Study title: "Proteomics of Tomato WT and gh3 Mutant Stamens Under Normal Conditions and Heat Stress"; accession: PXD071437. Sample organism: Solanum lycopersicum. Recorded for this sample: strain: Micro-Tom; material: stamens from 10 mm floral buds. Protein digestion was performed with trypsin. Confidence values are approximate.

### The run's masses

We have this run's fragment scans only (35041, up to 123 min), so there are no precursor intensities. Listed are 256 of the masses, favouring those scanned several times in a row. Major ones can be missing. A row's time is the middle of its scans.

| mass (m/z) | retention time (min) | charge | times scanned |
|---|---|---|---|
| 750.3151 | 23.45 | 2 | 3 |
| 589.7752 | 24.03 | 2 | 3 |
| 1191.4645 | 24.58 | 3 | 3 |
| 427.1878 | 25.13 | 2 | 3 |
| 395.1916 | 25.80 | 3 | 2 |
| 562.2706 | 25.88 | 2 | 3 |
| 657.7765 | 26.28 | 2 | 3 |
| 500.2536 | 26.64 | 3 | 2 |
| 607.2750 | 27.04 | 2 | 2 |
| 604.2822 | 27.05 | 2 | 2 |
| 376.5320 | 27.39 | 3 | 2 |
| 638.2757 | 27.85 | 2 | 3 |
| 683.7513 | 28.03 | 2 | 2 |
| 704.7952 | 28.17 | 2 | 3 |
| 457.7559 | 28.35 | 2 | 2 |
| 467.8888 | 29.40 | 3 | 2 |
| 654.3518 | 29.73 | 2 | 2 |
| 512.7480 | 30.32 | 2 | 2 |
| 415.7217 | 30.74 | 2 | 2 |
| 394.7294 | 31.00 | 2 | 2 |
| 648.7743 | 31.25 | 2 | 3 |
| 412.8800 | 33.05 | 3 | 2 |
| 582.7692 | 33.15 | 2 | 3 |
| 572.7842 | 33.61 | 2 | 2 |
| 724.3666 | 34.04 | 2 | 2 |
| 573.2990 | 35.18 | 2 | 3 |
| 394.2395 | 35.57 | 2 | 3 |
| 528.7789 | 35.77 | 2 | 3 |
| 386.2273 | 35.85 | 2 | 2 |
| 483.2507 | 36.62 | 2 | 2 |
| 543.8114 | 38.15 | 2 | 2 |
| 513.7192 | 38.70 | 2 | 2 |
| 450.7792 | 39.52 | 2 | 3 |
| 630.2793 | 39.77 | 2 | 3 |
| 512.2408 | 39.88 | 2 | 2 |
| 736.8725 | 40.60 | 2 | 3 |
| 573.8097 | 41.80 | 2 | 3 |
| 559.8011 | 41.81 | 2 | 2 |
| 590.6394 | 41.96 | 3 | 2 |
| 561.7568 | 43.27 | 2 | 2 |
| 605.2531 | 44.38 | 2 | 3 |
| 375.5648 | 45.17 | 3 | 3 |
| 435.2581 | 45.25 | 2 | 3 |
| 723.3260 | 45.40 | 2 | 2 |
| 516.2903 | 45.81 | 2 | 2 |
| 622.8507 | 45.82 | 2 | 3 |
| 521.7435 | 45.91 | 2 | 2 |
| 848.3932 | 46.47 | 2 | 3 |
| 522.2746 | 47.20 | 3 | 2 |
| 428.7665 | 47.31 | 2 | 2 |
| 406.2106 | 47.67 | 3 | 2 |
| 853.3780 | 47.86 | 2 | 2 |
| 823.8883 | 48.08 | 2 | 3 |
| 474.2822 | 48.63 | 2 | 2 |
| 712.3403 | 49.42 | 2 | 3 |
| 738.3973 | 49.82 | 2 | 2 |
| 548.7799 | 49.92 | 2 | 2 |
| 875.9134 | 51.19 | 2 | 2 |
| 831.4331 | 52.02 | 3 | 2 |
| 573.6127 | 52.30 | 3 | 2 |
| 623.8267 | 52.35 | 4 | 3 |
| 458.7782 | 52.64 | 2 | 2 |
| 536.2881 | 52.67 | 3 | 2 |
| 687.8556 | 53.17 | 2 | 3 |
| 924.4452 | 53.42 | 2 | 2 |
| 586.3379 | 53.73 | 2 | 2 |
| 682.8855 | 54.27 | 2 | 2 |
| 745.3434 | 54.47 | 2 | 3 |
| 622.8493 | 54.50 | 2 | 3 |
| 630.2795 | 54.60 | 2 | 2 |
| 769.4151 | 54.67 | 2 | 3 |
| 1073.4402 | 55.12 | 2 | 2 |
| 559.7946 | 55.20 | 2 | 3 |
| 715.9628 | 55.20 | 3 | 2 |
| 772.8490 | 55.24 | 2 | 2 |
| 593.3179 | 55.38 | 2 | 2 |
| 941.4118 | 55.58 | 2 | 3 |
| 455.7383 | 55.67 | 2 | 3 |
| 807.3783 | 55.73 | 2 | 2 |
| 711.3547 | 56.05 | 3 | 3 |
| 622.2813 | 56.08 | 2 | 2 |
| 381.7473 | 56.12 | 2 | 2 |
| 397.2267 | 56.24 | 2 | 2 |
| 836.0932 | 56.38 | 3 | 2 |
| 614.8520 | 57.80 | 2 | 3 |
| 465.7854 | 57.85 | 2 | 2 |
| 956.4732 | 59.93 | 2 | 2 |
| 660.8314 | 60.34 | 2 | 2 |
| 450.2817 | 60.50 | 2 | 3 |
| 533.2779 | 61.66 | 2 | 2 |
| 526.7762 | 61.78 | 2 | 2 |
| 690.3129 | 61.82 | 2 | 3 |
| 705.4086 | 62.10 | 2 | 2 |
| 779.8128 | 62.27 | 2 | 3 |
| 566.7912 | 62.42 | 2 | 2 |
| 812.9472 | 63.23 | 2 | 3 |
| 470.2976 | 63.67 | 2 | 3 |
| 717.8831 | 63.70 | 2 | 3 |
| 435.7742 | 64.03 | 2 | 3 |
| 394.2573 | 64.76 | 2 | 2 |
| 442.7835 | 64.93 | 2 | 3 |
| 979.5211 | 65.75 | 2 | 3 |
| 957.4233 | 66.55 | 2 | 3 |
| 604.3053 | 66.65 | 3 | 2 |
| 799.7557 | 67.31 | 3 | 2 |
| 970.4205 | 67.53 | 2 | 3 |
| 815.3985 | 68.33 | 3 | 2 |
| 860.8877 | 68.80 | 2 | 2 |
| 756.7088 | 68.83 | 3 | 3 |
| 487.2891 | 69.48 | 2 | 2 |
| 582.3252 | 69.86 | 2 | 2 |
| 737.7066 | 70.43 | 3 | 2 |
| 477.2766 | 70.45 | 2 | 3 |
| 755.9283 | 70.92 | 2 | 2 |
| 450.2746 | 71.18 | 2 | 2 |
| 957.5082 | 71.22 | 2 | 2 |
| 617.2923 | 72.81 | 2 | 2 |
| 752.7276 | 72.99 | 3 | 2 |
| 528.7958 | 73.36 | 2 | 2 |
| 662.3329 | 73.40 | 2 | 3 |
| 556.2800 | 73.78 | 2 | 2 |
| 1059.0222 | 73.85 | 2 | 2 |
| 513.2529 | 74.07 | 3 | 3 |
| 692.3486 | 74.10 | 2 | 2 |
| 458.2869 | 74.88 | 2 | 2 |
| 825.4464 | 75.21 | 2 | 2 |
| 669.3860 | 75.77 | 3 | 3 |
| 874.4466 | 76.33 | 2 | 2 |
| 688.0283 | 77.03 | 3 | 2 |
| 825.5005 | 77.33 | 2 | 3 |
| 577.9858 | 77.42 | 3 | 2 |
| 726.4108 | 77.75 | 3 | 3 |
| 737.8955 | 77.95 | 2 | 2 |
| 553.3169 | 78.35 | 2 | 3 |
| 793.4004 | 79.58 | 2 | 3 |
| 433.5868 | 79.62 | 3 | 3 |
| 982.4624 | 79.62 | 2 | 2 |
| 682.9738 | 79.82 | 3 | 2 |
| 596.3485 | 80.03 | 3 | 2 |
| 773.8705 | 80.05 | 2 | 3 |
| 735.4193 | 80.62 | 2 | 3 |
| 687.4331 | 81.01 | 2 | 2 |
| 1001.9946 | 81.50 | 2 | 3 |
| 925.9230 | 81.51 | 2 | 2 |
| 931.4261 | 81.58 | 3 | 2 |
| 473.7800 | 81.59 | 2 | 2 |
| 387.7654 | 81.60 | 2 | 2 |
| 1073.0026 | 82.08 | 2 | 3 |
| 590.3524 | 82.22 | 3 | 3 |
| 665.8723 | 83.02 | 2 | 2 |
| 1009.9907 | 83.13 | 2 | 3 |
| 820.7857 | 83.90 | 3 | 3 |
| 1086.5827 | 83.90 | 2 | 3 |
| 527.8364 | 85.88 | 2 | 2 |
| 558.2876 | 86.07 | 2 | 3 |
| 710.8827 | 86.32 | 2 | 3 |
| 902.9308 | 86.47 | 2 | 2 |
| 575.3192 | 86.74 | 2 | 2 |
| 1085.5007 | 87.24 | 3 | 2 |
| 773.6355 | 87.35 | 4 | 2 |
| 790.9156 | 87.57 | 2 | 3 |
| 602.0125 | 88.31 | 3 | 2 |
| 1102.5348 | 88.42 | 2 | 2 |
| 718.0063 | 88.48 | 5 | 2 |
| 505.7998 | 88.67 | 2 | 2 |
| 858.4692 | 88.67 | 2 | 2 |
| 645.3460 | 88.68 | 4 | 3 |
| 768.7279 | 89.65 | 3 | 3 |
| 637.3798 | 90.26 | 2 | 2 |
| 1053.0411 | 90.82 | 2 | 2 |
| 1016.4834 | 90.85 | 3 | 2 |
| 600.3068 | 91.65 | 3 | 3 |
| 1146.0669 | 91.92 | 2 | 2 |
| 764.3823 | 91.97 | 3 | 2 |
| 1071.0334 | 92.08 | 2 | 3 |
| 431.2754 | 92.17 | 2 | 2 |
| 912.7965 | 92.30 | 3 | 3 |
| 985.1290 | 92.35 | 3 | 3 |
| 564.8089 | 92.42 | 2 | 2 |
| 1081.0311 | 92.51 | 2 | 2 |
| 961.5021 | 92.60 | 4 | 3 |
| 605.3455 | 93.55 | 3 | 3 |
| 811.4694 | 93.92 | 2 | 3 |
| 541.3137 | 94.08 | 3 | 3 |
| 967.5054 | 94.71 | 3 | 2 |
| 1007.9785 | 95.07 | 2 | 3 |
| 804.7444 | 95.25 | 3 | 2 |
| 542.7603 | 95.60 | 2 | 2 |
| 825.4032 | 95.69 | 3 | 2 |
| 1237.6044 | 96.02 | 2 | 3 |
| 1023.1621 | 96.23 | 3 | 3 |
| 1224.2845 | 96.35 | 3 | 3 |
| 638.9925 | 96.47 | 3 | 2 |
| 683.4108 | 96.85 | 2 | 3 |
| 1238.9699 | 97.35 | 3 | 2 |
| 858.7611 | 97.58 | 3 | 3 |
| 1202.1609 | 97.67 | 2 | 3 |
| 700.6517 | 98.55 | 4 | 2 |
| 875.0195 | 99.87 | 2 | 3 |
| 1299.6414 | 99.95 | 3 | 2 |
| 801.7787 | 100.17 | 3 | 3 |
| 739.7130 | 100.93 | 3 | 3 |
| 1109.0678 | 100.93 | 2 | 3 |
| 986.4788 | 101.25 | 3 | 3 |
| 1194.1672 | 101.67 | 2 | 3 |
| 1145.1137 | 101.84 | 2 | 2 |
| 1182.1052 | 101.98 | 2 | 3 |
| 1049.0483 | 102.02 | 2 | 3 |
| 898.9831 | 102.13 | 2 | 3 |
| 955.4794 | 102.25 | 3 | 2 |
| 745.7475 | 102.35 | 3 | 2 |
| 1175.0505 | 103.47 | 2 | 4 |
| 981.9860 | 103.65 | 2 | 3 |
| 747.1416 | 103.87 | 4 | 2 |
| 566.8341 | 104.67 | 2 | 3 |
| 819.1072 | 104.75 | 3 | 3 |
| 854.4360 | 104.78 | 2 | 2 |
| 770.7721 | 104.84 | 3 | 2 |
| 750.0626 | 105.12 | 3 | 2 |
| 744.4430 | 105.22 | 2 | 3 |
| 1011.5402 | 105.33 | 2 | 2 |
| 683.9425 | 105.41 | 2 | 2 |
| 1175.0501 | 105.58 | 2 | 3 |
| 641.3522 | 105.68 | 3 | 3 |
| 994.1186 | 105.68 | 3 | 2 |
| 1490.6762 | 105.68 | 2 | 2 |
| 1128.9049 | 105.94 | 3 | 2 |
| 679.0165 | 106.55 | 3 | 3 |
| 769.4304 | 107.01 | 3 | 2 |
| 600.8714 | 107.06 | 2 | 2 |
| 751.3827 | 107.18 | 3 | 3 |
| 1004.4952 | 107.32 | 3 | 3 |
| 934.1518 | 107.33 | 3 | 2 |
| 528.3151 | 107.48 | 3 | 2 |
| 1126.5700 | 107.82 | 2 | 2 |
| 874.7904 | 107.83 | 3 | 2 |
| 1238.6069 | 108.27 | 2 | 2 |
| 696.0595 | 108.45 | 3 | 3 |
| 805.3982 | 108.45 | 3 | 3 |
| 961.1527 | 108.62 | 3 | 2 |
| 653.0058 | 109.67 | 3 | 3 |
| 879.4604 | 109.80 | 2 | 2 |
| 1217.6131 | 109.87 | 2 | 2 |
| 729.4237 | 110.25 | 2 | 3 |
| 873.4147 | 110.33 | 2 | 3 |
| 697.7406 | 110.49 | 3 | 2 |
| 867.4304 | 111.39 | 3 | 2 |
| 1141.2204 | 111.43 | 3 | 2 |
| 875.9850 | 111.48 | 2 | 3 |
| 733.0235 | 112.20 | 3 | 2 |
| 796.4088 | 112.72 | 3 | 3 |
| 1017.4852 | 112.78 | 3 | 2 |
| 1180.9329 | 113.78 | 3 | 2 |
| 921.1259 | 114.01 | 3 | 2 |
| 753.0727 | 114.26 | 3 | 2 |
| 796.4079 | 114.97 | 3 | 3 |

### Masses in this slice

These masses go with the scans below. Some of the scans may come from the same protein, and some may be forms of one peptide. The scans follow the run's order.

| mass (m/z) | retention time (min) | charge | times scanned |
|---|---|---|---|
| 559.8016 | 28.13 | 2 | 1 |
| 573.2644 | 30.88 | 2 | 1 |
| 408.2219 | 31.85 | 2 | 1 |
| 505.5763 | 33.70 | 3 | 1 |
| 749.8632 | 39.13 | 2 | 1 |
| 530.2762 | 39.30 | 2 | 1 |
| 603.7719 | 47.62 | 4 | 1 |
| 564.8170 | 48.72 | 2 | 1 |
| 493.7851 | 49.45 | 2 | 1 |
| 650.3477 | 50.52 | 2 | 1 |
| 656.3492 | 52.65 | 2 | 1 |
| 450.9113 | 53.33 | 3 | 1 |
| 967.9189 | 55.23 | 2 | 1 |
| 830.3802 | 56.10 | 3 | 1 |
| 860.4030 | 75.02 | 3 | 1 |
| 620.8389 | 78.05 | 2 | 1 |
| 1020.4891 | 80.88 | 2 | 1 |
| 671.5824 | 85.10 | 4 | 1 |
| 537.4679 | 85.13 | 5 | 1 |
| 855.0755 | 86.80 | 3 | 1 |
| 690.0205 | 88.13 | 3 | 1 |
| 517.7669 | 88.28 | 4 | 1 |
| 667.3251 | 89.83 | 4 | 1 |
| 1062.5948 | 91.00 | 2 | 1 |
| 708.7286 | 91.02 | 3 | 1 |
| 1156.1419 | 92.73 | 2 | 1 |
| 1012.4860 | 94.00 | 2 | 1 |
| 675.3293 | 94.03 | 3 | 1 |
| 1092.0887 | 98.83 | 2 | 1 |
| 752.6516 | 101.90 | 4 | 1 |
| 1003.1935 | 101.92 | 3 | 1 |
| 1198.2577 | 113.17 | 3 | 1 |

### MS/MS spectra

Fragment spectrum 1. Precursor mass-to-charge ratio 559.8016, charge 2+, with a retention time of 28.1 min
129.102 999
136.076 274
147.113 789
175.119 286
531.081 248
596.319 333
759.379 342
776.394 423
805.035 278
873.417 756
Ion assignments: 147.113 (y1+) | 596.319 (b5+) | 759.379 (b6+) | 873.417 (b7+) | 129.102 (y1-H2O+) | 136.076 (Y immonium)
Ranking:
  IRDPNYNVK (prob. 90%)

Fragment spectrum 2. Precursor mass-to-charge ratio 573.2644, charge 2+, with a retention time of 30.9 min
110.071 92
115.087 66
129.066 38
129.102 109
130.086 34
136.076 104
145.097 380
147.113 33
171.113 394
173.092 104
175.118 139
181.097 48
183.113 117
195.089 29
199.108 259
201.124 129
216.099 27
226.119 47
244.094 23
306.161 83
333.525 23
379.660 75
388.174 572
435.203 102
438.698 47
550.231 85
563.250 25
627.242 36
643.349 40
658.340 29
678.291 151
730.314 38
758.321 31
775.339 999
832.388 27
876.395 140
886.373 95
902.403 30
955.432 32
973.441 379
Ion assignments: 175.118 (y1+) | 306.161 (y2+) | 435.203 (y3+) | 550.231 (y4+) | 678.291 (y5+) | 775.339 (y6+) | 388.174 (y6++) | 876.395 (y7+) | 438.698 (y7++) | 973.441 (y8+) | 173.092 (b2+) | 758.321 (y6-NH3+) | 379.660 (y6-NH3++) | 955.432 (y8-H2O+) | 145.097 (a2+) | 171.113 (internal PT-CO) | 181.097 (internal PT-H2O) | 199.108 (internal PT) | 216.099 (internal QD-CO) | 226.119 (internal PQ) | 244.094 (internal QD)
Ranking:
  TAPTPQDEMR (prob. 99%)

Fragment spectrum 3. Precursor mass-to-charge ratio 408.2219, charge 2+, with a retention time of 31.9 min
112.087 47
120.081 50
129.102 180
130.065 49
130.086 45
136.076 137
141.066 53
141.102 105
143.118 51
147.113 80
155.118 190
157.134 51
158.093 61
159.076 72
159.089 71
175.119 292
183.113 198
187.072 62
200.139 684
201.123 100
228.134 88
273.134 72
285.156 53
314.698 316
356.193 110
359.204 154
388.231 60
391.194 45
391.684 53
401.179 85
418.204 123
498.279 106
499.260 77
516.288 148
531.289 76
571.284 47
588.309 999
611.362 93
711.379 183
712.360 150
Ion assignments: 175.119 (y1+) | 418.204 (y3+) | 531.289 (y4+) | 588.309 (y5+) | 228.134 (b2+) | 285.156 (b3+) | 158.093 (y1-NH3+) | 401.179 (y3-NH3+) | 571.284 (y5-NH3+) | 200.139 (a2+) | 112.087 (R-NH3 immonium)
Ranking:
  NIGINER (prob. 98%)

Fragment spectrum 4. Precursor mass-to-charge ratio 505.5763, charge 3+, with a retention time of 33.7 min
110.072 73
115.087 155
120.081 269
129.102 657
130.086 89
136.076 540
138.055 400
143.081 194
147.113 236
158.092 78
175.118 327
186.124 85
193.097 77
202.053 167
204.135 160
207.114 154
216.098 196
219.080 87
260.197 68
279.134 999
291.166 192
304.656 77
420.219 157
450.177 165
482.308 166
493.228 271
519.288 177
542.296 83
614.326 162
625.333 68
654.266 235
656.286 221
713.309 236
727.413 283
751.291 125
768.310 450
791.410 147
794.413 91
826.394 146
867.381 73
Ion assignments: 147.113 (y1+) | 204.135 (y2+) | 291.166 (y3+) | 493.228 (y5+) | 656.286 (y6+) | 713.309 (y7+) | 826.394 (y8+) | 186.124 (b2+) | 542.296 (b5+) | 129.102 (y1-H2O+) | 130.086 (y1-NH3+) | 625.333 (b6-CH4SO+) | 136.076 (Y immonium)
Ranking:
  GKQEVM(ox)IGYSDSGK (prob. 99%)

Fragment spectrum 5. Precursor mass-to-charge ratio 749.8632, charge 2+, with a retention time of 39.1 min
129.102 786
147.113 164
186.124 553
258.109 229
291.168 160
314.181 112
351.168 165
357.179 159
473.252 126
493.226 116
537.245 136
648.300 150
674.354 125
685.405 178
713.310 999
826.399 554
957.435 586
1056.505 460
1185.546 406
Compared with scan 4, this peptide measures about 16.00 Da lighter. Shared peaks include that scan's b2+, y1+, y3+, y5+, y7+ and y8+.
Ion assignments: 147.113 (y1+) | 291.168 (y3+) | 493.226 (y5+) | 713.310 (y7+) | 826.399 (y8+) | 957.435 (y9+) | 1056.505 (y10+) | 1185.546 (y11+) | 186.124 (b2+) | 314.181 (b3+) | 648.300 (b12++) | 129.102 (y1-H2O+) | 258.109 (internal QE) | 357.179 (internal QEV)
Ranking:
  GKQEVMIGYSDSGK (prob. 99%)

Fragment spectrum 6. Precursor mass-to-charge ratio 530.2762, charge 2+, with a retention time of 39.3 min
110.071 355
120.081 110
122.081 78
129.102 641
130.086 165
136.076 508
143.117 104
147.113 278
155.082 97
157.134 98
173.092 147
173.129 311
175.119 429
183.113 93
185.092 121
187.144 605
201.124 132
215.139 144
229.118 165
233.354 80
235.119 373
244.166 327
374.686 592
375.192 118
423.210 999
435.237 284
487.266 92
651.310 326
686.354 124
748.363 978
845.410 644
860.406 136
Ion assignments: 175.119 (y1+) | 435.237 (y3+) | 651.310 (y5+) | 748.363 (y6+) | 374.686 (y6++) | 845.410 (y7+) | 423.210 (y7++) | 215.139 (b2+) | 187.144 (a2+) | 185.092 (internal PS) | 136.076 (Y immonium)
Ranking:
  TIPPSEPYR (prob. 99%)

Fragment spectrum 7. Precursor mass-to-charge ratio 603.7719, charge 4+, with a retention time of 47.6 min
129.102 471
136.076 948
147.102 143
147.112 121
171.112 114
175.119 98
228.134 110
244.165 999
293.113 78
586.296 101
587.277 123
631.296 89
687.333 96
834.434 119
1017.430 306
Ion assignments: 147.112 (y1+) | 244.165 (y2+) | 687.333 (y12++) | 587.277 (b5+) | 129.102 (y1-H2O+) | 228.134 (internal VQ) | 293.113 (internal YE) | 136.076 (Y immonium)
Ranking:
  ETVQEC(cam)YELSAEYEGKHDPK (prob. 60%)

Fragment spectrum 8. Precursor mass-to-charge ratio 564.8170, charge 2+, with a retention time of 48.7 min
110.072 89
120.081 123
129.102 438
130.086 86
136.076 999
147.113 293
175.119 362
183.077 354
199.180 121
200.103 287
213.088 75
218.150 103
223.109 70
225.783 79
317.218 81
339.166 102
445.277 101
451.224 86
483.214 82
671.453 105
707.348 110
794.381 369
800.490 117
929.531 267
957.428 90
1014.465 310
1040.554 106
Ion assignments: 147.113 (y1+) | 218.150 (y2+) | 317.218 (y3+) | 445.277 (y4+) | 800.490 (y7+) | 929.531 (y8+) | 200.103 (b2+) | 129.102 (y1-H2O+) | 130.086 (y1-NH3+) | 1040.554 (y9-NH3+) | 183.077 (b2-NH3+)
Ranking:
  AQEELIQVAK (prob. 99%)

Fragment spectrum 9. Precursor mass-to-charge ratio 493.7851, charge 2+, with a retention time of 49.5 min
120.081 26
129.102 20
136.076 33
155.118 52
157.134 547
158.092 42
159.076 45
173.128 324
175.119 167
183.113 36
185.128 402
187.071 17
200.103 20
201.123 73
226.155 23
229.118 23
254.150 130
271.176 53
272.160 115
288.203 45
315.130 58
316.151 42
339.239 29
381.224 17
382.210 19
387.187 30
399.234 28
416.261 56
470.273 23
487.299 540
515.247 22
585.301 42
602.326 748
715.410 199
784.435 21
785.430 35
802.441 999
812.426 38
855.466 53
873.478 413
Ion assignments: 175.119 (y1+) | 288.203 (y2+) | 416.261 (y3+) | 487.299 (y4+) | 602.326 (y5+) | 715.410 (y6+) | 802.441 (y7+) | 873.478 (y8+) | 185.128 (b2+) | 272.160 (b3+) | 158.092 (y1-NH3+) | 271.176 (y2-NH3+) | 399.234 (y3-NH3+) | 470.273 (y4-NH3+) | 585.301 (y5-NH3+) | 784.435 (y7-H2O+) | 855.466 (y8-H2O+) | 254.150 (b3-H2O+) | 157.134 (a2+) | 159.076 (internal AS) | 173.128 (internal SI-CO) | 183.113 (internal SI-H2O) | 187.071 (internal DA) | 200.103 (internal AQ) | 201.123 (internal SI) | 229.118 (internal ID) | 315.130 (internal DAQ) | 316.151 (internal SID) | 387.187 (internal ASID)
Ranking:
  LASIDAQLR (prob. 99%)

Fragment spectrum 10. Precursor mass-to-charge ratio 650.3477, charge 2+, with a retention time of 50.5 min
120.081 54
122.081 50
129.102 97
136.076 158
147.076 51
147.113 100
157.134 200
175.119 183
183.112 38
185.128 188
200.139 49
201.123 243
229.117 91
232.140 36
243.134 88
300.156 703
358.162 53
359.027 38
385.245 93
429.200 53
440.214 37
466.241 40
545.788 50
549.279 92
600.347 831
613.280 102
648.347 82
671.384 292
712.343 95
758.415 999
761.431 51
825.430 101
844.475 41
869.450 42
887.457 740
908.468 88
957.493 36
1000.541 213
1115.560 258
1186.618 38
Ion assignments: 175.119 (y1+) | 600.347 (y6+) | 671.384 (y7+) | 758.415 (y8+) | 887.457 (y9+) | 1000.541 (y10+) | 1115.560 (y11+) | 185.128 (b2+) | 300.156 (b3+) | 869.450 (y9-H2O+) | 549.279 (y11-H2O++) | 157.134 (a2+) | 201.123 (internal DL-CO) | 229.117 (internal DL) | 243.134 (internal LE) | 358.162 (internal DLE) | 429.200 (internal ADLE)
Ranking:
  LADLESAPASVAR (prob. 99%)

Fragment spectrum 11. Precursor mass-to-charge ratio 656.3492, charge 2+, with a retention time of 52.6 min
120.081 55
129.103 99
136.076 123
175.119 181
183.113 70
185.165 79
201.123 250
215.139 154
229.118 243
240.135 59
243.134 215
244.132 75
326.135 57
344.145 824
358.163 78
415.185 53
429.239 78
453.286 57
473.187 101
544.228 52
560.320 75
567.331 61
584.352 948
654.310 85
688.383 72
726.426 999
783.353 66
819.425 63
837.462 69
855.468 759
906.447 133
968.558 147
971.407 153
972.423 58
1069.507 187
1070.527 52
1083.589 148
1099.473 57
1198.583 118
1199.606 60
Ion assignments: 175.119 (y1+) | 584.352 (y6+) | 726.426 (y8+) | 855.468 (y9+) | 968.558 (y10+) | 1083.589 (y11+) | 229.118 (b2+) | 344.145 (b3+) | 567.331 (y6-NH3+) | 837.462 (y9-H2O+) | 326.135 (b3-H2O+) | 201.123 (a2+) | 215.139 (internal LE-CO) | 240.135 (internal AAP) | 243.134 (internal LE) | 358.163 (internal DLE) | 473.187 (internal DDLE)
Ranking:
  LDDLEAAPAAVAR (prob. 99%)

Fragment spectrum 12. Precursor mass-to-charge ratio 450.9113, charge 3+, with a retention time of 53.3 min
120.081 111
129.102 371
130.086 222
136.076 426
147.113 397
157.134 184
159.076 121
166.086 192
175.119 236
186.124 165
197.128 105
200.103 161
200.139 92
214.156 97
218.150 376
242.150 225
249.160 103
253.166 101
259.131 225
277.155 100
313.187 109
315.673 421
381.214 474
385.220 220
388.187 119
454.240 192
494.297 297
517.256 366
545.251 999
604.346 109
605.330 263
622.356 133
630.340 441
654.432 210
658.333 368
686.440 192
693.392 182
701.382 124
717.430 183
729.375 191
Ion assignments: 147.113 (y1+) | 218.150 (y2+) | 381.214 (y3+) | 494.297 (y4+) | 622.356 (y5+) | 693.392 (y6+) | 385.220 (b3+) | 545.251 (b4+) | 658.333 (b5+) | 729.375 (b6+) | 129.102 (y1-H2O+) | 130.086 (y1-NH3+) | 200.139 (y2-H2O+) | 605.330 (y5-NH3+) | 253.166 (b2-NH3+) | 517.256 (a4+) | 630.340 (a5+) | 200.103 (internal AQ) | 214.156 (internal QL-CO) | 242.150 (internal QL) | 249.160 (internal LY-CO) | 277.155 (internal LY) | 313.187 (internal LAQ) | 136.076 (Y immonium)
Ranking:
  IRDC(cam)LAQLYAK (prob. 99%)

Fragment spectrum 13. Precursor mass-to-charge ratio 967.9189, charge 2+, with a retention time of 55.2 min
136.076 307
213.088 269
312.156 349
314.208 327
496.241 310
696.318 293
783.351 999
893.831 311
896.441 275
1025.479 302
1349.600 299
Ion assignments: 496.241 (y4+) | 696.318 (y6+) | 783.351 (y7+) | 896.441 (y8+) | 1025.479 (y9+) | 213.088 (b2-H2O+) | 312.156 (b3-H2O+) | 136.076 (Y immonium)
Ranking:
  ETVQEC(cam)YELSAEYEGK (prob. 90%)

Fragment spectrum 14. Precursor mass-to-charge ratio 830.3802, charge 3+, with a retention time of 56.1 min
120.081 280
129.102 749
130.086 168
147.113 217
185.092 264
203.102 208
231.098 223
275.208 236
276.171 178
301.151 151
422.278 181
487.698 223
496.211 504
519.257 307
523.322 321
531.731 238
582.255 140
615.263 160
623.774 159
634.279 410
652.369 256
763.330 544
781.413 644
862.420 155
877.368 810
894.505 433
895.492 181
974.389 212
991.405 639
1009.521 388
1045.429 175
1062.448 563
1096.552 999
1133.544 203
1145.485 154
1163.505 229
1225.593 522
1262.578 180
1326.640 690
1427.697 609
Ion assignments: 147.113 (y1+) | 275.208 (y2+) | 422.278 (y3+) | 523.322 (y4+) | 652.369 (y5+) | 781.413 (y6+) | 894.505 (y7+) | 1009.521 (y8+) | 1096.552 (y9+) | 1225.593 (y10+) | 1326.640 (y11+) | 1427.697 (y12+) | 301.151 (b3+) | 519.257 (b5+) | 634.279 (b6+) | 763.330 (b7+) | 877.368 (b8+) | 991.405 (b9+) | 496.211 (b9++) | 1062.448 (b10+) | 531.731 (b10++) | 1163.505 (b11+) | 582.255 (b11++) | 129.102 (y1-H2O+) | 130.086 (y1-NH3+) | 974.389 (b9-NH3+) | 487.698 (b9-NH3++) | 1045.429 (b10-NH3+) | 1145.485 (b11-H2O+) | 623.774 (b12-H2O++) | 185.092 (internal TT-H2O) | 203.102 (internal TT) | 231.098 (internal TE) | 276.171 (internal FK) | 120.081 (F immonium)
Ranking:
  KGDFADENNATTESDIEETFKK (prob. 99%)

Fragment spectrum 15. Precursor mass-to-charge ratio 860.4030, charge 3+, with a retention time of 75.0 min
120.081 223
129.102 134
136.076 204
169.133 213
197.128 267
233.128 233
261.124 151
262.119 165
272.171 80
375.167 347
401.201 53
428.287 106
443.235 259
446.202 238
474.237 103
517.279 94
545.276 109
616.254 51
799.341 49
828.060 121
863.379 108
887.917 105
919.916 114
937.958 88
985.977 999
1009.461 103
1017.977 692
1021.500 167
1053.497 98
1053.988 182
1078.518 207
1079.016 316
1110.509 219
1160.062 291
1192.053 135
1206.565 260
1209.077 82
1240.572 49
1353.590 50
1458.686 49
Ion assignments: 272.171 (y2+) | 443.235 (y4+) | 799.341 (y14++) | 863.379 (y15++) | 919.916 (y16++) | 1017.977 (y18++) | 1053.497 (y19++) | 1110.509 (y20++) | 1192.053 (y21++) | 1240.572 (y22++) | 197.128 (b2+) | 474.237 (b4+) | 545.276 (b5+) | 887.917 (y16-CH4SO++) | 985.977 (y18-CH4SO++) | 1009.461 (y18-NH3++) | 1021.500 (y19-CH4SO++) | 1078.518 (y20-CH4SO++) | 169.133 (a2+) | 517.279 (a5+) | 233.128 (internal PY-CO) | 261.124 (internal PY) | 375.167 (internal PYN) | 446.202 (internal PYNA) | 120.081 (F immonium) | 136.076 (Y immonium) | 1079.016 (y20-CH4SO++ 13C)
Ranking:
  VPYNAPVIQFSSWM(ox)GGDRDGNPR (prob. 90%)

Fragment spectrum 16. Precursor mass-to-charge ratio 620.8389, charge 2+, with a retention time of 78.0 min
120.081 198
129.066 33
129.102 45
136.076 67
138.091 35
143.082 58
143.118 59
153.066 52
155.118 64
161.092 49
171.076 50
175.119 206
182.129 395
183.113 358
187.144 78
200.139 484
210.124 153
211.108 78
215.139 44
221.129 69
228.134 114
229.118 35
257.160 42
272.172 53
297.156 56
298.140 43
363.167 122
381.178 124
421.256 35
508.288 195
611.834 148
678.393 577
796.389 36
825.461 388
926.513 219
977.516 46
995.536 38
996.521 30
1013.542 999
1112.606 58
Ion assignments: 175.119 (y1+) | 421.256 (y3+) | 508.288 (y4+) | 678.393 (y6+) | 825.461 (y7+) | 926.513 (y8+) | 1013.542 (y9+) | 1112.606 (y10+) | 228.134 (b2+) | 257.160 (y2-NH3+) | 995.536 (y9-H2O+) | 996.521 (y9-NH3+) | 210.124 (b2-H2O+) | 211.108 (b2-NH3+) | 297.156 (b3-H2O+) | 298.140 (b3-NH3+) | 200.139 (a2+) | 611.834 (p-H2O++) | 120.081 (F immonium)
Ranking:
  QVSTFGLSFVR (prob. 99%)

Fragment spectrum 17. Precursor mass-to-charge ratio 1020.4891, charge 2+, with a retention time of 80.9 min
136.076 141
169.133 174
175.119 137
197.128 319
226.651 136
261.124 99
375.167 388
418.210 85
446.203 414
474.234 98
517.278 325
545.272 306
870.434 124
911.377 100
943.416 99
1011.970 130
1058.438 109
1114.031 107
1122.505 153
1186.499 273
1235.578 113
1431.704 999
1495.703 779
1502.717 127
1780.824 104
Against scan 15, this peptide measures about 539.22 Da lighter. The peaks in common include that scan's b2+, b4+ and b5+.
Ion assignments: 175.119 (y1+) | 911.377 (y8+) | 1058.438 (y9+) | 1186.499 (y10+) | 1495.703 (y13+) | 197.128 (b2+) | 474.234 (b4+) | 545.272 (b5+) | 1122.505 (y10-CH4SO+) | 1235.578 (y11-CH4SO+) | 1431.704 (y13-CH4SO+) | 169.133 (a2+) | 517.278 (a5+) | 1011.970 (p-NH3++) | 261.124 (internal PY) | 375.167 (internal PYN) | 446.203 (internal PYNA) | 136.076 (Y immonium)
Ranking:
  VPYNAPVIQFSSWM(ox)GGDR (prob. 90%)

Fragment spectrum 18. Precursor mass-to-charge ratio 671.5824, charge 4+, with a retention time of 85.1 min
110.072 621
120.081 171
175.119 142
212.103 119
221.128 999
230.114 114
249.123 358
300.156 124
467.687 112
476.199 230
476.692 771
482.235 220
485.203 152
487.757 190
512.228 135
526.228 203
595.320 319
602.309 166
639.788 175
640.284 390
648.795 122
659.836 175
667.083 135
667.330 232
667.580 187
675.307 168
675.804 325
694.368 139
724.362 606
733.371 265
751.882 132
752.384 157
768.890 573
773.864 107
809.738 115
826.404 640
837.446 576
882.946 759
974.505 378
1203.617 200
Ion assignments: 175.119 (y1+) | 482.235 (y4+) | 595.320 (y5+) | 724.362 (y6+) | 837.446 (y7+) | 974.505 (y8+) | 487.757 (y8++) | 1203.617 (y10+) | 602.309 (y10++) | 694.368 (y12++) | 751.882 (y13++) | 485.203 (b8++) | 648.795 (b11++) | 476.199 (b8-H2O++) | 476.692 (b8-NH3++) | 526.228 (b9-NH3++) | 639.788 (b11-H2O++) | 640.284 (b11-NH3++) | 675.307 (b12-H2O++) | 675.804 (b12-NH3++) | 230.114 (a2+) | 667.083 (p-H2O++++) | 667.330 (p-NH3++++) | 300.156 (internal LDA) | 110.072 (H immonium) | 667.580 (p-NH3++++ 13C) | 752.384 (y13++ 13C)
Ranking:
  QESDRHTDVLDAITQHLEIGSYR (prob. 90%)

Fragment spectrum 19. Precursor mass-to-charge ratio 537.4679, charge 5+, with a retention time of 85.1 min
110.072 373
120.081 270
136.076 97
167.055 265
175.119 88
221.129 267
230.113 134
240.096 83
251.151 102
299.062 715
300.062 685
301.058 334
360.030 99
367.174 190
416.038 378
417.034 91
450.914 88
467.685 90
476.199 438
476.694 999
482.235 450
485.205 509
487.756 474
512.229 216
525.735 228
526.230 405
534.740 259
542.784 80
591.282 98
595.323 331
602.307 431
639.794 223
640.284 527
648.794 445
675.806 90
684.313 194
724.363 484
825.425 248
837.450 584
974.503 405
The same neutral mass as scan 18, at another charge and at about the same time. Shared peaks include scan 18's y1+, y4+, y5+, y6+, y7+, y8+, y8++ and y10++.
Ion assignments: 175.119 (y1+) | 482.235 (y4+) | 595.323 (y5+) | 724.363 (y6+) | 837.450 (y7+) | 974.503 (y8+) | 487.756 (y8++) | 602.307 (y10++) | 485.205 (b8++) | 534.740 (b9++) | 591.282 (b10++) | 648.794 (b11++) | 684.313 (b12++) | 542.784 (y9-H2O++) | 240.096 (b2-H2O+) | 476.199 (b8-H2O++) | 476.694 (b8-NH3++) | 525.735 (b9-H2O++) | 526.230 (b9-NH3++) | 639.794 (b11-H2O++) | 640.284 (b11-NH3++) | 675.806 (b12-NH3++) | 230.113 (a2+) | 251.151 (internal HL) | 367.174 (internal TQH) | 110.072 (H immonium) | 136.076 (Y immonium)
Ranking:
  QESDRHTDVLDAITQHLEIGSYR (prob. 99%)

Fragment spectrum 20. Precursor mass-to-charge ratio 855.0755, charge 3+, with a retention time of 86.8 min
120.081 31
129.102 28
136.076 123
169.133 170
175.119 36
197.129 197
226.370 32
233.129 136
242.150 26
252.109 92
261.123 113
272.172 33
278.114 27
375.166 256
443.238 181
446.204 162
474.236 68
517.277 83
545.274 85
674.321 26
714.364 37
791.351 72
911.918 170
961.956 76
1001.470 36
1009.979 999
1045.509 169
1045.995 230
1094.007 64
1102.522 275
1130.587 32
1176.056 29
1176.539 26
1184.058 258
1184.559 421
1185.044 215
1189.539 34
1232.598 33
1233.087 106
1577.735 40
Against scan 15, this peptide measures about 15.98 Da lighter. The peaks in common include that scan's b2+, b4+, b5+, y2+ and y4+. Shifted by that mass, divided by the ion's charge: that scan's y14++ to 791.351, y16++ to 911.918, y18++ to 1009.979, y19++ to 1045.509, y20++ to 1102.522.
Ion assignments: 175.119 (y1+) | 272.172 (y2+) | 443.238 (y4+) | 714.364 (y6+) | 791.351 (y14++) | 911.918 (y16++) | 1009.979 (y18++) | 1045.509 (y19++) | 1102.522 (y20++) | 1184.058 (y21++) | 1232.598 (y22++) | 197.129 (b2+) | 474.236 (b4+) | 545.274 (b5+) | 1001.470 (y18-NH3++) | 1094.007 (y20-NH3++) | 169.133 (a2+) | 517.277 (a5+) | 233.129 (internal PY-CO) | 242.150 (internal IQ) | 261.123 (internal PY) | 278.114 (internal YN) | 375.166 (internal PYN) | 446.204 (internal PYNA) | 120.081 (F immonium) | 136.076 (Y immonium) | 1184.559 (y21++ 13C)
Ranking:
  VPYNAPVIQFSSWMGGDRDGNPR (prob. 99%)

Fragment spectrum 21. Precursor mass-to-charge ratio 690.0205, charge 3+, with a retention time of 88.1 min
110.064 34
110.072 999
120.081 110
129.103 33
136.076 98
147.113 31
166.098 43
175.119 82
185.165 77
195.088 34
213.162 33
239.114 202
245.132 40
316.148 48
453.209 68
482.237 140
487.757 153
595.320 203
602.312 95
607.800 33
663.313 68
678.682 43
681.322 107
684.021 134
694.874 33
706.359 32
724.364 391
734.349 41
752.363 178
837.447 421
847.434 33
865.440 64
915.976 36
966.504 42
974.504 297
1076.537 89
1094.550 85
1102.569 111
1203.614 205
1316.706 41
Compared with scan 18, the neutral mass is about 615.26 Da lighter. Shared peaks include that scan's y4+, y5+, y6+, y7+, y8+, y8++, y10+ and y10++.
Ion assignments: 175.119 (y1+) | 482.237 (y4+) | 595.320 (y5+) | 724.364 (y6+) | 837.447 (y7+) | 974.504 (y8+) | 487.757 (y8++) | 1102.569 (y9+) | 1203.614 (y10+) | 602.312 (y10++) | 1316.706 (y11+) | 239.114 (b2+) | 453.209 (b4+) | 681.322 (b6+) | 752.363 (b7+) | 865.440 (b8+) | 1094.550 (b10+) | 706.359 (y6-H2O+) | 663.313 (b6-H2O+) | 734.349 (b7-H2O+) | 847.434 (b8-H2O+) | 1076.537 (b10-H2O+) | 607.800 (b11-NH3++) | 684.021 (p-H2O+++) | 185.165 (internal VL-CO) | 213.162 (internal VL) | 110.072 (H immonium) | 136.076 (Y immonium)
Ranking:
  HTDVLDAITQHLEIGSYR (prob. 99%)

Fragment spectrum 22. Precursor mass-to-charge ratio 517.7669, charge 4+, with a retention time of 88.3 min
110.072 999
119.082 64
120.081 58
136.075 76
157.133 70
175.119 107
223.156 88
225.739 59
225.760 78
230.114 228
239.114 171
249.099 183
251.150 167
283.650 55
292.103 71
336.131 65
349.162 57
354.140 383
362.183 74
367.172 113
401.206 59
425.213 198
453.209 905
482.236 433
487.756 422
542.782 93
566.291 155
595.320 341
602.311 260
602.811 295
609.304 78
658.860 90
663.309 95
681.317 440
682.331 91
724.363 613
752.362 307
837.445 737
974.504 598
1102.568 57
Same neutral mass as scan 21, at another charge and at about the same time. Recurring here: that scan's y4+, y5+, y6+, y7+, y8+, y8++, y9+ and y10++.
Ion assignments: 175.119 (y1+) | 425.213 (y3+) | 482.236 (y4+) | 595.320 (y5+) | 724.363 (y6+) | 837.445 (y7+) | 974.504 (y8+) | 487.756 (y8++) | 1102.568 (y9+) | 602.311 (y10++) | 239.114 (b2+) | 354.140 (b3+) | 453.209 (b4+) | 566.291 (b5+) | 283.650 (b5++) | 681.317 (b6+) | 752.362 (b7+) | 542.782 (y9-H2O++) | 336.131 (b3-H2O+) | 663.309 (b6-H2O+) | 223.156 (internal HL-CO) | 230.114 (internal TQ) | 251.150 (internal HL) | 349.162 (internal TQH-H2O) | 367.172 (internal TQH) | 401.206 (internal DAIT) | 110.072 (H immonium) | 136.075 (Y immonium) | 602.811 (y10++ 13C)
Ranking:
  HTDVLDAITQHLEIGSYR (prob. 99%)

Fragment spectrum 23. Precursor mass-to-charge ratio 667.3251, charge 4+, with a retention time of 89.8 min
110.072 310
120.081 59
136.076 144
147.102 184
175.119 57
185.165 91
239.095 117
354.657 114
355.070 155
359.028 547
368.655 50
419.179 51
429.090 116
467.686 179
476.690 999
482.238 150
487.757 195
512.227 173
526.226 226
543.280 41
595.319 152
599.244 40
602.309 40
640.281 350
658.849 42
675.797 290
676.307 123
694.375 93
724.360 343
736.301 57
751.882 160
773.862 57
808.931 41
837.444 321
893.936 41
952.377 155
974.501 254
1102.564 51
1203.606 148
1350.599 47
Against scan 18, this peptide measures about 17.03 Da lighter. Shared peaks include that scan's y6+, y7+, y8+, y8++, y10+, y10++, y12++ and y13++. Shifted by that mass, divided by the ion's charge: scan 18's b8++ to 476.690, b11++ to 640.281.
Ion assignments: 175.119 (y1+) | 482.238 (y4+) | 595.319 (y5+) | 724.360 (y6+) | 837.444 (y7+) | 974.501 (y8+) | 487.757 (y8++) | 1102.564 (y9+) | 1203.606 (y10+) | 602.309 (y10++) | 658.849 (y11++) | 694.375 (y12++) | 751.882 (y13++) | 599.244 (b5+) | 736.301 (b6+) | 368.655 (b6++) | 419.179 (b7++) | 952.377 (b8+) | 476.690 (b8++) | 526.226 (b9++) | 640.281 (b11++) | 1350.599 (b12+) | 675.797 (b12++) | 543.280 (y9-NH3++) | 467.686 (b8-H2O++) | 773.862 (b14-H2O++) | 110.072 (H immonium) | 136.076 (Y immonium)
Ranking:
  (pyro)-QESDRHTDVLDAITQHLEIGSYR (prob. 99%)

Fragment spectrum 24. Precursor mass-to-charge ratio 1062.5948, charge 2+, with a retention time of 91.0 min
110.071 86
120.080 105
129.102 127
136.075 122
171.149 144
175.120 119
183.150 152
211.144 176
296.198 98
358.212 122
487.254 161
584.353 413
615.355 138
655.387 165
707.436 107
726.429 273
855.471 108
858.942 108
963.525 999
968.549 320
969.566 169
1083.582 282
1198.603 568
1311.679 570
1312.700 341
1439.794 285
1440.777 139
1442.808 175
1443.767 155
Relative to scan 11, the neutral mass is about 812.49 Da heavier. Recurring here: that scan's y1+, y6+, y8+, y9+, y10+ and y11+.
Ion assignments: 175.120 (y1+) | 584.353 (y6+) | 655.387 (y7+) | 726.429 (y8+) | 855.471 (y9+) | 968.549 (y10+) | 1083.582 (y11+) | 1198.603 (y12+) | 1439.794 (y14+) | 963.525 (y18++) | 296.198 (b3+) | 171.149 (a2+) | 183.150 (internal PL-CO) | 211.144 (internal PL) | 358.212 (internal PLF) | 487.254 (internal PLFE) | 615.355 (internal PLFEK) | 120.080 (F immonium)
Ranking:
  VVPLFEKLDDLEAAPAAVAR (prob. 90%)

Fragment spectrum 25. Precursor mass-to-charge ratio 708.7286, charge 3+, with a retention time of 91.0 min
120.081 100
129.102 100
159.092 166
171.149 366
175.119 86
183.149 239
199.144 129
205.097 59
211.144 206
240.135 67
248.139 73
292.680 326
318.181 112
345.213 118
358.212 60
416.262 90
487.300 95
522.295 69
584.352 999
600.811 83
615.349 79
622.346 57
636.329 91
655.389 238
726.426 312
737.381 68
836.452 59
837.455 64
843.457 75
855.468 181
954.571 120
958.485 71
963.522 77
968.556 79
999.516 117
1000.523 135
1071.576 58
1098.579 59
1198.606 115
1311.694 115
Same neutral mass as scan 24, in a different charge state and at about the same time. The peaks in common include scan 24's y1+, y6+, y7+, y8+, y9+, y10+, y12+ and y18++.
Ion assignments: 175.119 (y1+) | 416.262 (y4+) | 487.300 (y5+) | 584.352 (y6+) | 292.680 (y6++) | 655.389 (y7+) | 726.426 (y8+) | 855.468 (y9+) | 968.556 (y10+) | 1198.606 (y12+) | 1311.694 (y13+) | 963.522 (y18++) | 199.144 (b2+) | 837.455 (y9-H2O+) | 171.149 (a2+) | 183.149 (internal PL-CO) | 211.144 (internal PL) | 240.135 (internal AAP) | 358.212 (internal PLF) | 615.349 (internal PLFEK) | 120.081 (F immonium)
Ranking:
  VVPLFEKLDDLEAAPAAVAR (prob. 99%)

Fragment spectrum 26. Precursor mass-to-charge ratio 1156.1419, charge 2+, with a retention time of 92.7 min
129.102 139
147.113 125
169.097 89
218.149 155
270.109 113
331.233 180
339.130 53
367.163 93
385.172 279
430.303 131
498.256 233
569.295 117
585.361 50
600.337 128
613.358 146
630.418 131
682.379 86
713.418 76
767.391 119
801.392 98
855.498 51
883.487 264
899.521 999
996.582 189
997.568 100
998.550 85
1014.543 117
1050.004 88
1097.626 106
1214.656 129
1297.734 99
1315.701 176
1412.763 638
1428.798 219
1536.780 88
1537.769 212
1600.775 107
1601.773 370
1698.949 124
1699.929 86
Ion assignments: 147.113 (y1+) | 218.149 (y2+) | 331.233 (y3+) | 430.303 (y4+) | 630.418 (y6+) | 899.521 (y9+) | 1014.543 (y10+) | 1214.656 (y12+) | 1315.701 (y13+) | 1428.798 (y14+) | 613.358 (b5+) | 883.487 (b8+) | 996.582 (b9+) | 1097.626 (b10+) | 1297.734 (b12+) | 1412.763 (b13+) | 129.102 (y1-H2O+) | 767.391 (b7-NH3+) | 585.361 (a5+) | 855.498 (a8+) | 270.109 (internal DPG) | 569.295 (internal PGDSIV)
Ranking:
  KLEELGNVLTSLDPGDSIVIAK (prob. 99%)

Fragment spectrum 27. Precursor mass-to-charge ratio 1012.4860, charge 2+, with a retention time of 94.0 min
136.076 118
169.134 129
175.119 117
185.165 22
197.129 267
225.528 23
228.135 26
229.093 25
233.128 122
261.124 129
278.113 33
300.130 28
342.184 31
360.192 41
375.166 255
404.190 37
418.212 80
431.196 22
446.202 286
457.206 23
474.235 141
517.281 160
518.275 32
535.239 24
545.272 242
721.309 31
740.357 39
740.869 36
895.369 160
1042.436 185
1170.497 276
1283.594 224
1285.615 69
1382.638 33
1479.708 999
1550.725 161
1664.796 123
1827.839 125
Against scan 17, the neutral mass is about 16.01 Da lighter. Recurring here: scan 17's b2+, b4+, b5+ and y1+. Shifted by that mass: that scan's y8+ to 895.369, y9+ to 1042.436, y10+ to 1170.497, y13+ to 1479.708.
Ion assignments: 175.119 (y1+) | 404.190 (y4+) | 535.239 (y5+) | 721.309 (y6+) | 895.369 (y8+) | 1042.436 (y9+) | 1170.497 (y10+) | 1283.594 (y11+) | 1382.638 (y12+) | 1479.708 (y13+) | 740.357 (y13++) | 1550.725 (y14+) | 1664.796 (y15+) | 1827.839 (y16+) | 197.129 (b2+) | 360.192 (b3+) | 474.235 (b4+) | 545.272 (b5+) | 342.184 (b3-H2O+) | 457.206 (b4-NH3+) | 169.134 (a2+) | 517.281 (a5+) | 233.128 (internal PY-CO) | 261.124 (internal PY) | 278.113 (internal YN) | 375.166 (internal PYN) | 446.202 (internal PYNA) | 136.076 (Y immonium)
Ranking:
  VPYNAPVIQFSSWMGGDR (prob. 99%)

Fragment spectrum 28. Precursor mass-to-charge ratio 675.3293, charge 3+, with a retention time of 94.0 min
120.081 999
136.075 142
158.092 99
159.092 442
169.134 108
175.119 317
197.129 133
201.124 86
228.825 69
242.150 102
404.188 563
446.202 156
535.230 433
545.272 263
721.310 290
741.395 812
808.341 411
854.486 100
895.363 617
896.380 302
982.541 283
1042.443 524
The same neutral mass as scan 27, in a different charge state and at about the same time. The peaks in common include scan 27's b2+, b5+, y1+, y4+, y5+, y6+ and y9+.
Ion assignments: 175.119 (y1+) | 404.188 (y4+) | 535.230 (y5+) | 721.310 (y6+) | 808.341 (y7+) | 1042.443 (y9+) | 197.129 (b2+) | 545.272 (b5+) | 741.395 (b7+) | 854.486 (b8+) | 982.541 (b9+) | 158.092 (y1-NH3+) | 169.134 (a2+) | 242.150 (internal IQ) | 446.202 (internal PYNA) | 120.081 (F immonium) | 136.075 (Y immonium) | 159.092 (W immonium)
Ranking:
  VPYNAPVIQFSSWMGGDR (prob. 99%)

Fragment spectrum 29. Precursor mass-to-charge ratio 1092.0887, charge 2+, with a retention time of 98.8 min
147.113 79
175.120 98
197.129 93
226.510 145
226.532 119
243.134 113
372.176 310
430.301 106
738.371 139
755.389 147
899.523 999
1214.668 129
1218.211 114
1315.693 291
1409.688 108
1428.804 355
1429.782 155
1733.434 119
Against scan 26, this peptide measures about 128.11 Da lighter. The peaks in common include scan 26's y1+, y4+, y9+, y12+, y13+ and y14+. Moved by the same mass: scan 26's b8+ to 755.389 (b7+ here).
Ion assignments: 147.113 (y1+) | 430.301 (y4+) | 899.523 (y9+) | 1214.668 (y12+) | 1315.693 (y13+) | 1428.804 (y14+) | 243.134 (b2+) | 372.176 (b3+) | 755.389 (b7+) | 738.371 (b7-NH3+)
Ranking:
  LEELGNVLTSLDPGDSIVIAK (prob. 90%)

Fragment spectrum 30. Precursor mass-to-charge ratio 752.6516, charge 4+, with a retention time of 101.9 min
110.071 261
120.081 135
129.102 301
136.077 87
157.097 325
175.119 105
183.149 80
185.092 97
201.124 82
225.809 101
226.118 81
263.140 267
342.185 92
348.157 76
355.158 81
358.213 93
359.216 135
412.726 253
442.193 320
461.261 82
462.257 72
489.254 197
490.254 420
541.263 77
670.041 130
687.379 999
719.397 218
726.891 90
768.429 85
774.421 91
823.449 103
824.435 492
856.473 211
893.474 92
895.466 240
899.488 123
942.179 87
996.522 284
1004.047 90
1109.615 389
Ion assignments: 175.119 (y1+) | 687.379 (y6+) | 824.435 (y7+) | 412.726 (y7++) | 895.466 (y8+) | 996.522 (y9+) | 1109.615 (y10+) | 768.429 (y14++) | 1004.047 (y18++) | 185.092 (b2+) | 442.193 (b4+) | 541.263 (b5+) | 774.421 (b21+++) | 490.254 (y9-NH3++) | 157.097 (a2+) | 201.124 (internal TV) | 226.118 (internal PQ) | 348.157 (internal FEA) | 355.158 (internal PQE) | 110.071 (H immonium) | 120.081 (F immonium)
Ranking:
  SPQEVFEALKNQTVDLVLTAHPTQSVR (prob. 90%)

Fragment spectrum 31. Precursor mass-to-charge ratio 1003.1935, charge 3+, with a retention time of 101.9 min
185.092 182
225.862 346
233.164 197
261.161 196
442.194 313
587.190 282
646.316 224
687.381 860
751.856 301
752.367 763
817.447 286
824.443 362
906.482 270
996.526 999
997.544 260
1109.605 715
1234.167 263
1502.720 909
The same neutral mass as scan 30, in a different charge state and at about the same time. The peaks in common include scan 30's b2+, b4+, y6+, y7+, y9+ and y10+.
Ion assignments: 687.381 (y6+) | 824.443 (y7+) | 996.526 (y9+) | 1109.605 (y10+) | 1234.167 (y22++) | 185.092 (b2+) | 442.194 (b4+) | 997.544 (b18-H2O++)
Ranking:
  SPQEVFEALKNQTVDLVLTAHPTQSVR (prob. 90%)

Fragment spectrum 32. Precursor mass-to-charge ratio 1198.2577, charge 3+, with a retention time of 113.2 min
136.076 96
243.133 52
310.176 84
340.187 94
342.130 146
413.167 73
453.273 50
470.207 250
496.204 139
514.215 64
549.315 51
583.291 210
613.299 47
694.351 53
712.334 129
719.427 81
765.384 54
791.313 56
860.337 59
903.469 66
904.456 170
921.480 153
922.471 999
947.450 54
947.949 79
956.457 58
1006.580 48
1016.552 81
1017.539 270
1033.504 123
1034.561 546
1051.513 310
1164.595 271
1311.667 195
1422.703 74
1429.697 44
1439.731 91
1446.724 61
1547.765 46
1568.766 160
Ion assignments: 310.176 (y2+) | 470.207 (y3+) | 583.291 (y4+) | 712.334 (y5+) | 922.471 (y7+) | 1051.513 (y8+) | 1164.595 (y9+) | 1311.667 (y10+) | 1439.731 (y11+) | 1568.766 (y12+) | 549.315 (b5+) | 719.427 (b7+) | 921.480 (b9+) | 1034.561 (b10+) | 1446.724 (b14+) | 1547.765 (b15+) | 956.457 (b18++) | 1033.504 (y8-H2O+) | 1422.703 (y11-NH3+) | 903.469 (b9-H2O+) | 904.456 (b9-NH3+) | 1016.552 (b10-H2O+) | 1017.539 (b10-NH3+) | 1429.697 (b14-NH3+) | 765.384 (b15-H2O++) | 947.450 (b18-H2O++) | 947.949 (b18-NH3++) | 243.133 (internal IE) | 340.187 (internal IPE) | 342.130 (internal PED) | 413.167 (internal PEDA) | 453.273 (internal LEPL) | 514.215 (internal PEDAT) | 613.299 (internal PLELC(cam)) | 136.076 (Y immonium)
Ranking:
  QVLAHGISDIPEDATYNSIEQFLEPLELC(cam)YK (prob. 99%)

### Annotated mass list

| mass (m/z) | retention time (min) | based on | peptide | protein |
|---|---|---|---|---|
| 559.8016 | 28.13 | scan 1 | IRDPNYNVK | a variant or close relative of Phosphoenolpyruvate carboxylase (A0A3Q7IBX1) |
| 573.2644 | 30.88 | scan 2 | TAPTPQDEMR | Phosphoenolpyruvate carboxylase (A0A3Q7IBX1) |
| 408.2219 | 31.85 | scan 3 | NIGINER | Phosphoenolpyruvate carboxylase (A0A3Q7IBX1) |
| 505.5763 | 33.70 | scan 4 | GKQEVM(ox)IGYSDSGK | Phosphoenolpyruvate carboxylase (A0A3Q7IBX1) |
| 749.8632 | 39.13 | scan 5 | GKQEVMIGYSDSGK | Phosphoenolpyruvate carboxylase (A0A3Q7IBX1) |
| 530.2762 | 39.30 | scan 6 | TIPPSEPYR | Phosphoenolpyruvate carboxylase (A0A3Q7IBX1) |
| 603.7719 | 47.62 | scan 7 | ETVQEC(cam)YELSAEYEGKHDPK (uncertain) | Phosphoenolpyruvate carboxylase (A0A3Q7IBX1), if the peptide is right |
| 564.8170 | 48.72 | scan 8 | AQEELIQVAK | a variant or close relative of Phosphoenolpyruvate carboxylase (A0A3Q7IBX1) |
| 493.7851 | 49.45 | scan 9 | LASIDAQLR | Phosphoenolpyruvate carboxylase (A0A3Q7IBX1) |
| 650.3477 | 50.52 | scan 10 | LADLESAPASVAR | a variant or close relative of Phosphoenolpyruvate carboxylase (A0A3Q7IBX1) |
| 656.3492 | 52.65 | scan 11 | LDDLEAAPAAVAR | Phosphoenolpyruvate carboxylase (A0A3Q7IBX1) |
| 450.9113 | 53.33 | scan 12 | IRDC(cam)LAQLYAK | Phosphoenolpyruvate carboxylase (A0A3Q7IBX1) |
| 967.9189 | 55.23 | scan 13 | ETVQEC(cam)YELSAEYEGK | Phosphoenolpyruvate carboxylase (A0A3Q7IBX1) |
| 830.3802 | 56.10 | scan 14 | KGDFADENNATTESDIEETFKK | Phosphoenolpyruvate carboxylase (A0A3Q7IBX1) |
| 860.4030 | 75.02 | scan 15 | VPYNAPVIQFSSWM(ox)GGDRDGNPR | Phosphoenolpyruvate carboxylase (A0A3Q7IBX1) |
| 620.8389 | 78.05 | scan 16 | QVSTFGLSFVR | Phosphoenolpyruvate carboxylase (A0A3Q7IBX1) |
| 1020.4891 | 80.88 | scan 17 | VPYNAPVIQFSSWM(ox)GGDR | Phosphoenolpyruvate carboxylase (A0A3Q7IBX1) |
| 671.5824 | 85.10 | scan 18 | QESDRHTDVLDAITQHLEIGSYR | Phosphoenolpyruvate carboxylase (A0A3Q7IBX1) |
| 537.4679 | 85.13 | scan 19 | QESDRHTDVLDAITQHLEIGSYR | Phosphoenolpyruvate carboxylase (A0A3Q7IBX1) |
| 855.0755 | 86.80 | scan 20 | VPYNAPVIQFSSWMGGDRDGNPR | Phosphoenolpyruvate carboxylase (A0A3Q7IBX1) |
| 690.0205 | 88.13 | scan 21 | HTDVLDAITQHLEIGSYR | Phosphoenolpyruvate carboxylase (A0A3Q7IBX1) |
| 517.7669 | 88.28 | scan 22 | HTDVLDAITQHLEIGSYR | Phosphoenolpyruvate carboxylase (A0A3Q7IBX1) |
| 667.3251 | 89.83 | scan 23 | (pyro)-QESDRHTDVLDAITQHLEIGSYR | Phosphoenolpyruvate carboxylase (A0A3Q7IBX1) |
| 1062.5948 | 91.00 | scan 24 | VVPLFEKLDDLEAAPAAVAR | Phosphoenolpyruvate carboxylase (A0A3Q7IBX1) |
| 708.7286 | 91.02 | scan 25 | VVPLFEKLDDLEAAPAAVAR | Phosphoenolpyruvate carboxylase (A0A3Q7IBX1) |
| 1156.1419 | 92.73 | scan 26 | KLEELGNVLTSLDPGDSIVIAK | Phosphoenolpyruvate carboxylase (A0A3Q7IBX1) |
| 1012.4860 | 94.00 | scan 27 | VPYNAPVIQFSSWMGGDR | Phosphoenolpyruvate carboxylase (A0A3Q7IBX1) |
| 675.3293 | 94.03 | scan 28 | VPYNAPVIQFSSWMGGDR | Phosphoenolpyruvate carboxylase (A0A3Q7IBX1) |
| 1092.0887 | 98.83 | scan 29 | LEELGNVLTSLDPGDSIVIAK | Phosphoenolpyruvate carboxylase (A0A3Q7IBX1) |
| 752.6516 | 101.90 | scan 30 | SPQEVFEALKNQTVDLVLTAHPTQSVR | Phosphoenolpyruvate carboxylase (A0A3Q7IBX1) |
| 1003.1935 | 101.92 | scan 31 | SPQEVFEALKNQTVDLVLTAHPTQSVR | Phosphoenolpyruvate carboxylase (A0A3Q7IBX1) |
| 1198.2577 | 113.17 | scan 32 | QVLAHGISDIPEDATYNSIEQFLEPLELC(cam)YK | Phosphoenolpyruvate carboxylase (A0A3Q7IBX1) |

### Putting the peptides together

- Scans 1, 2, 3, 4, 5, 6, 8, 9, 10, 11, 12, 13, 14, 15, 16, 17, 18, 19, 20, 21, 22, 23, 24, 25, 26, 27, 28, 29, 30, 31 and 32: 22 peptides of Phosphoenolpyruvate carboxylase (A0A3Q7IBX1) or of its close relatives. Scan 7 may belong here too.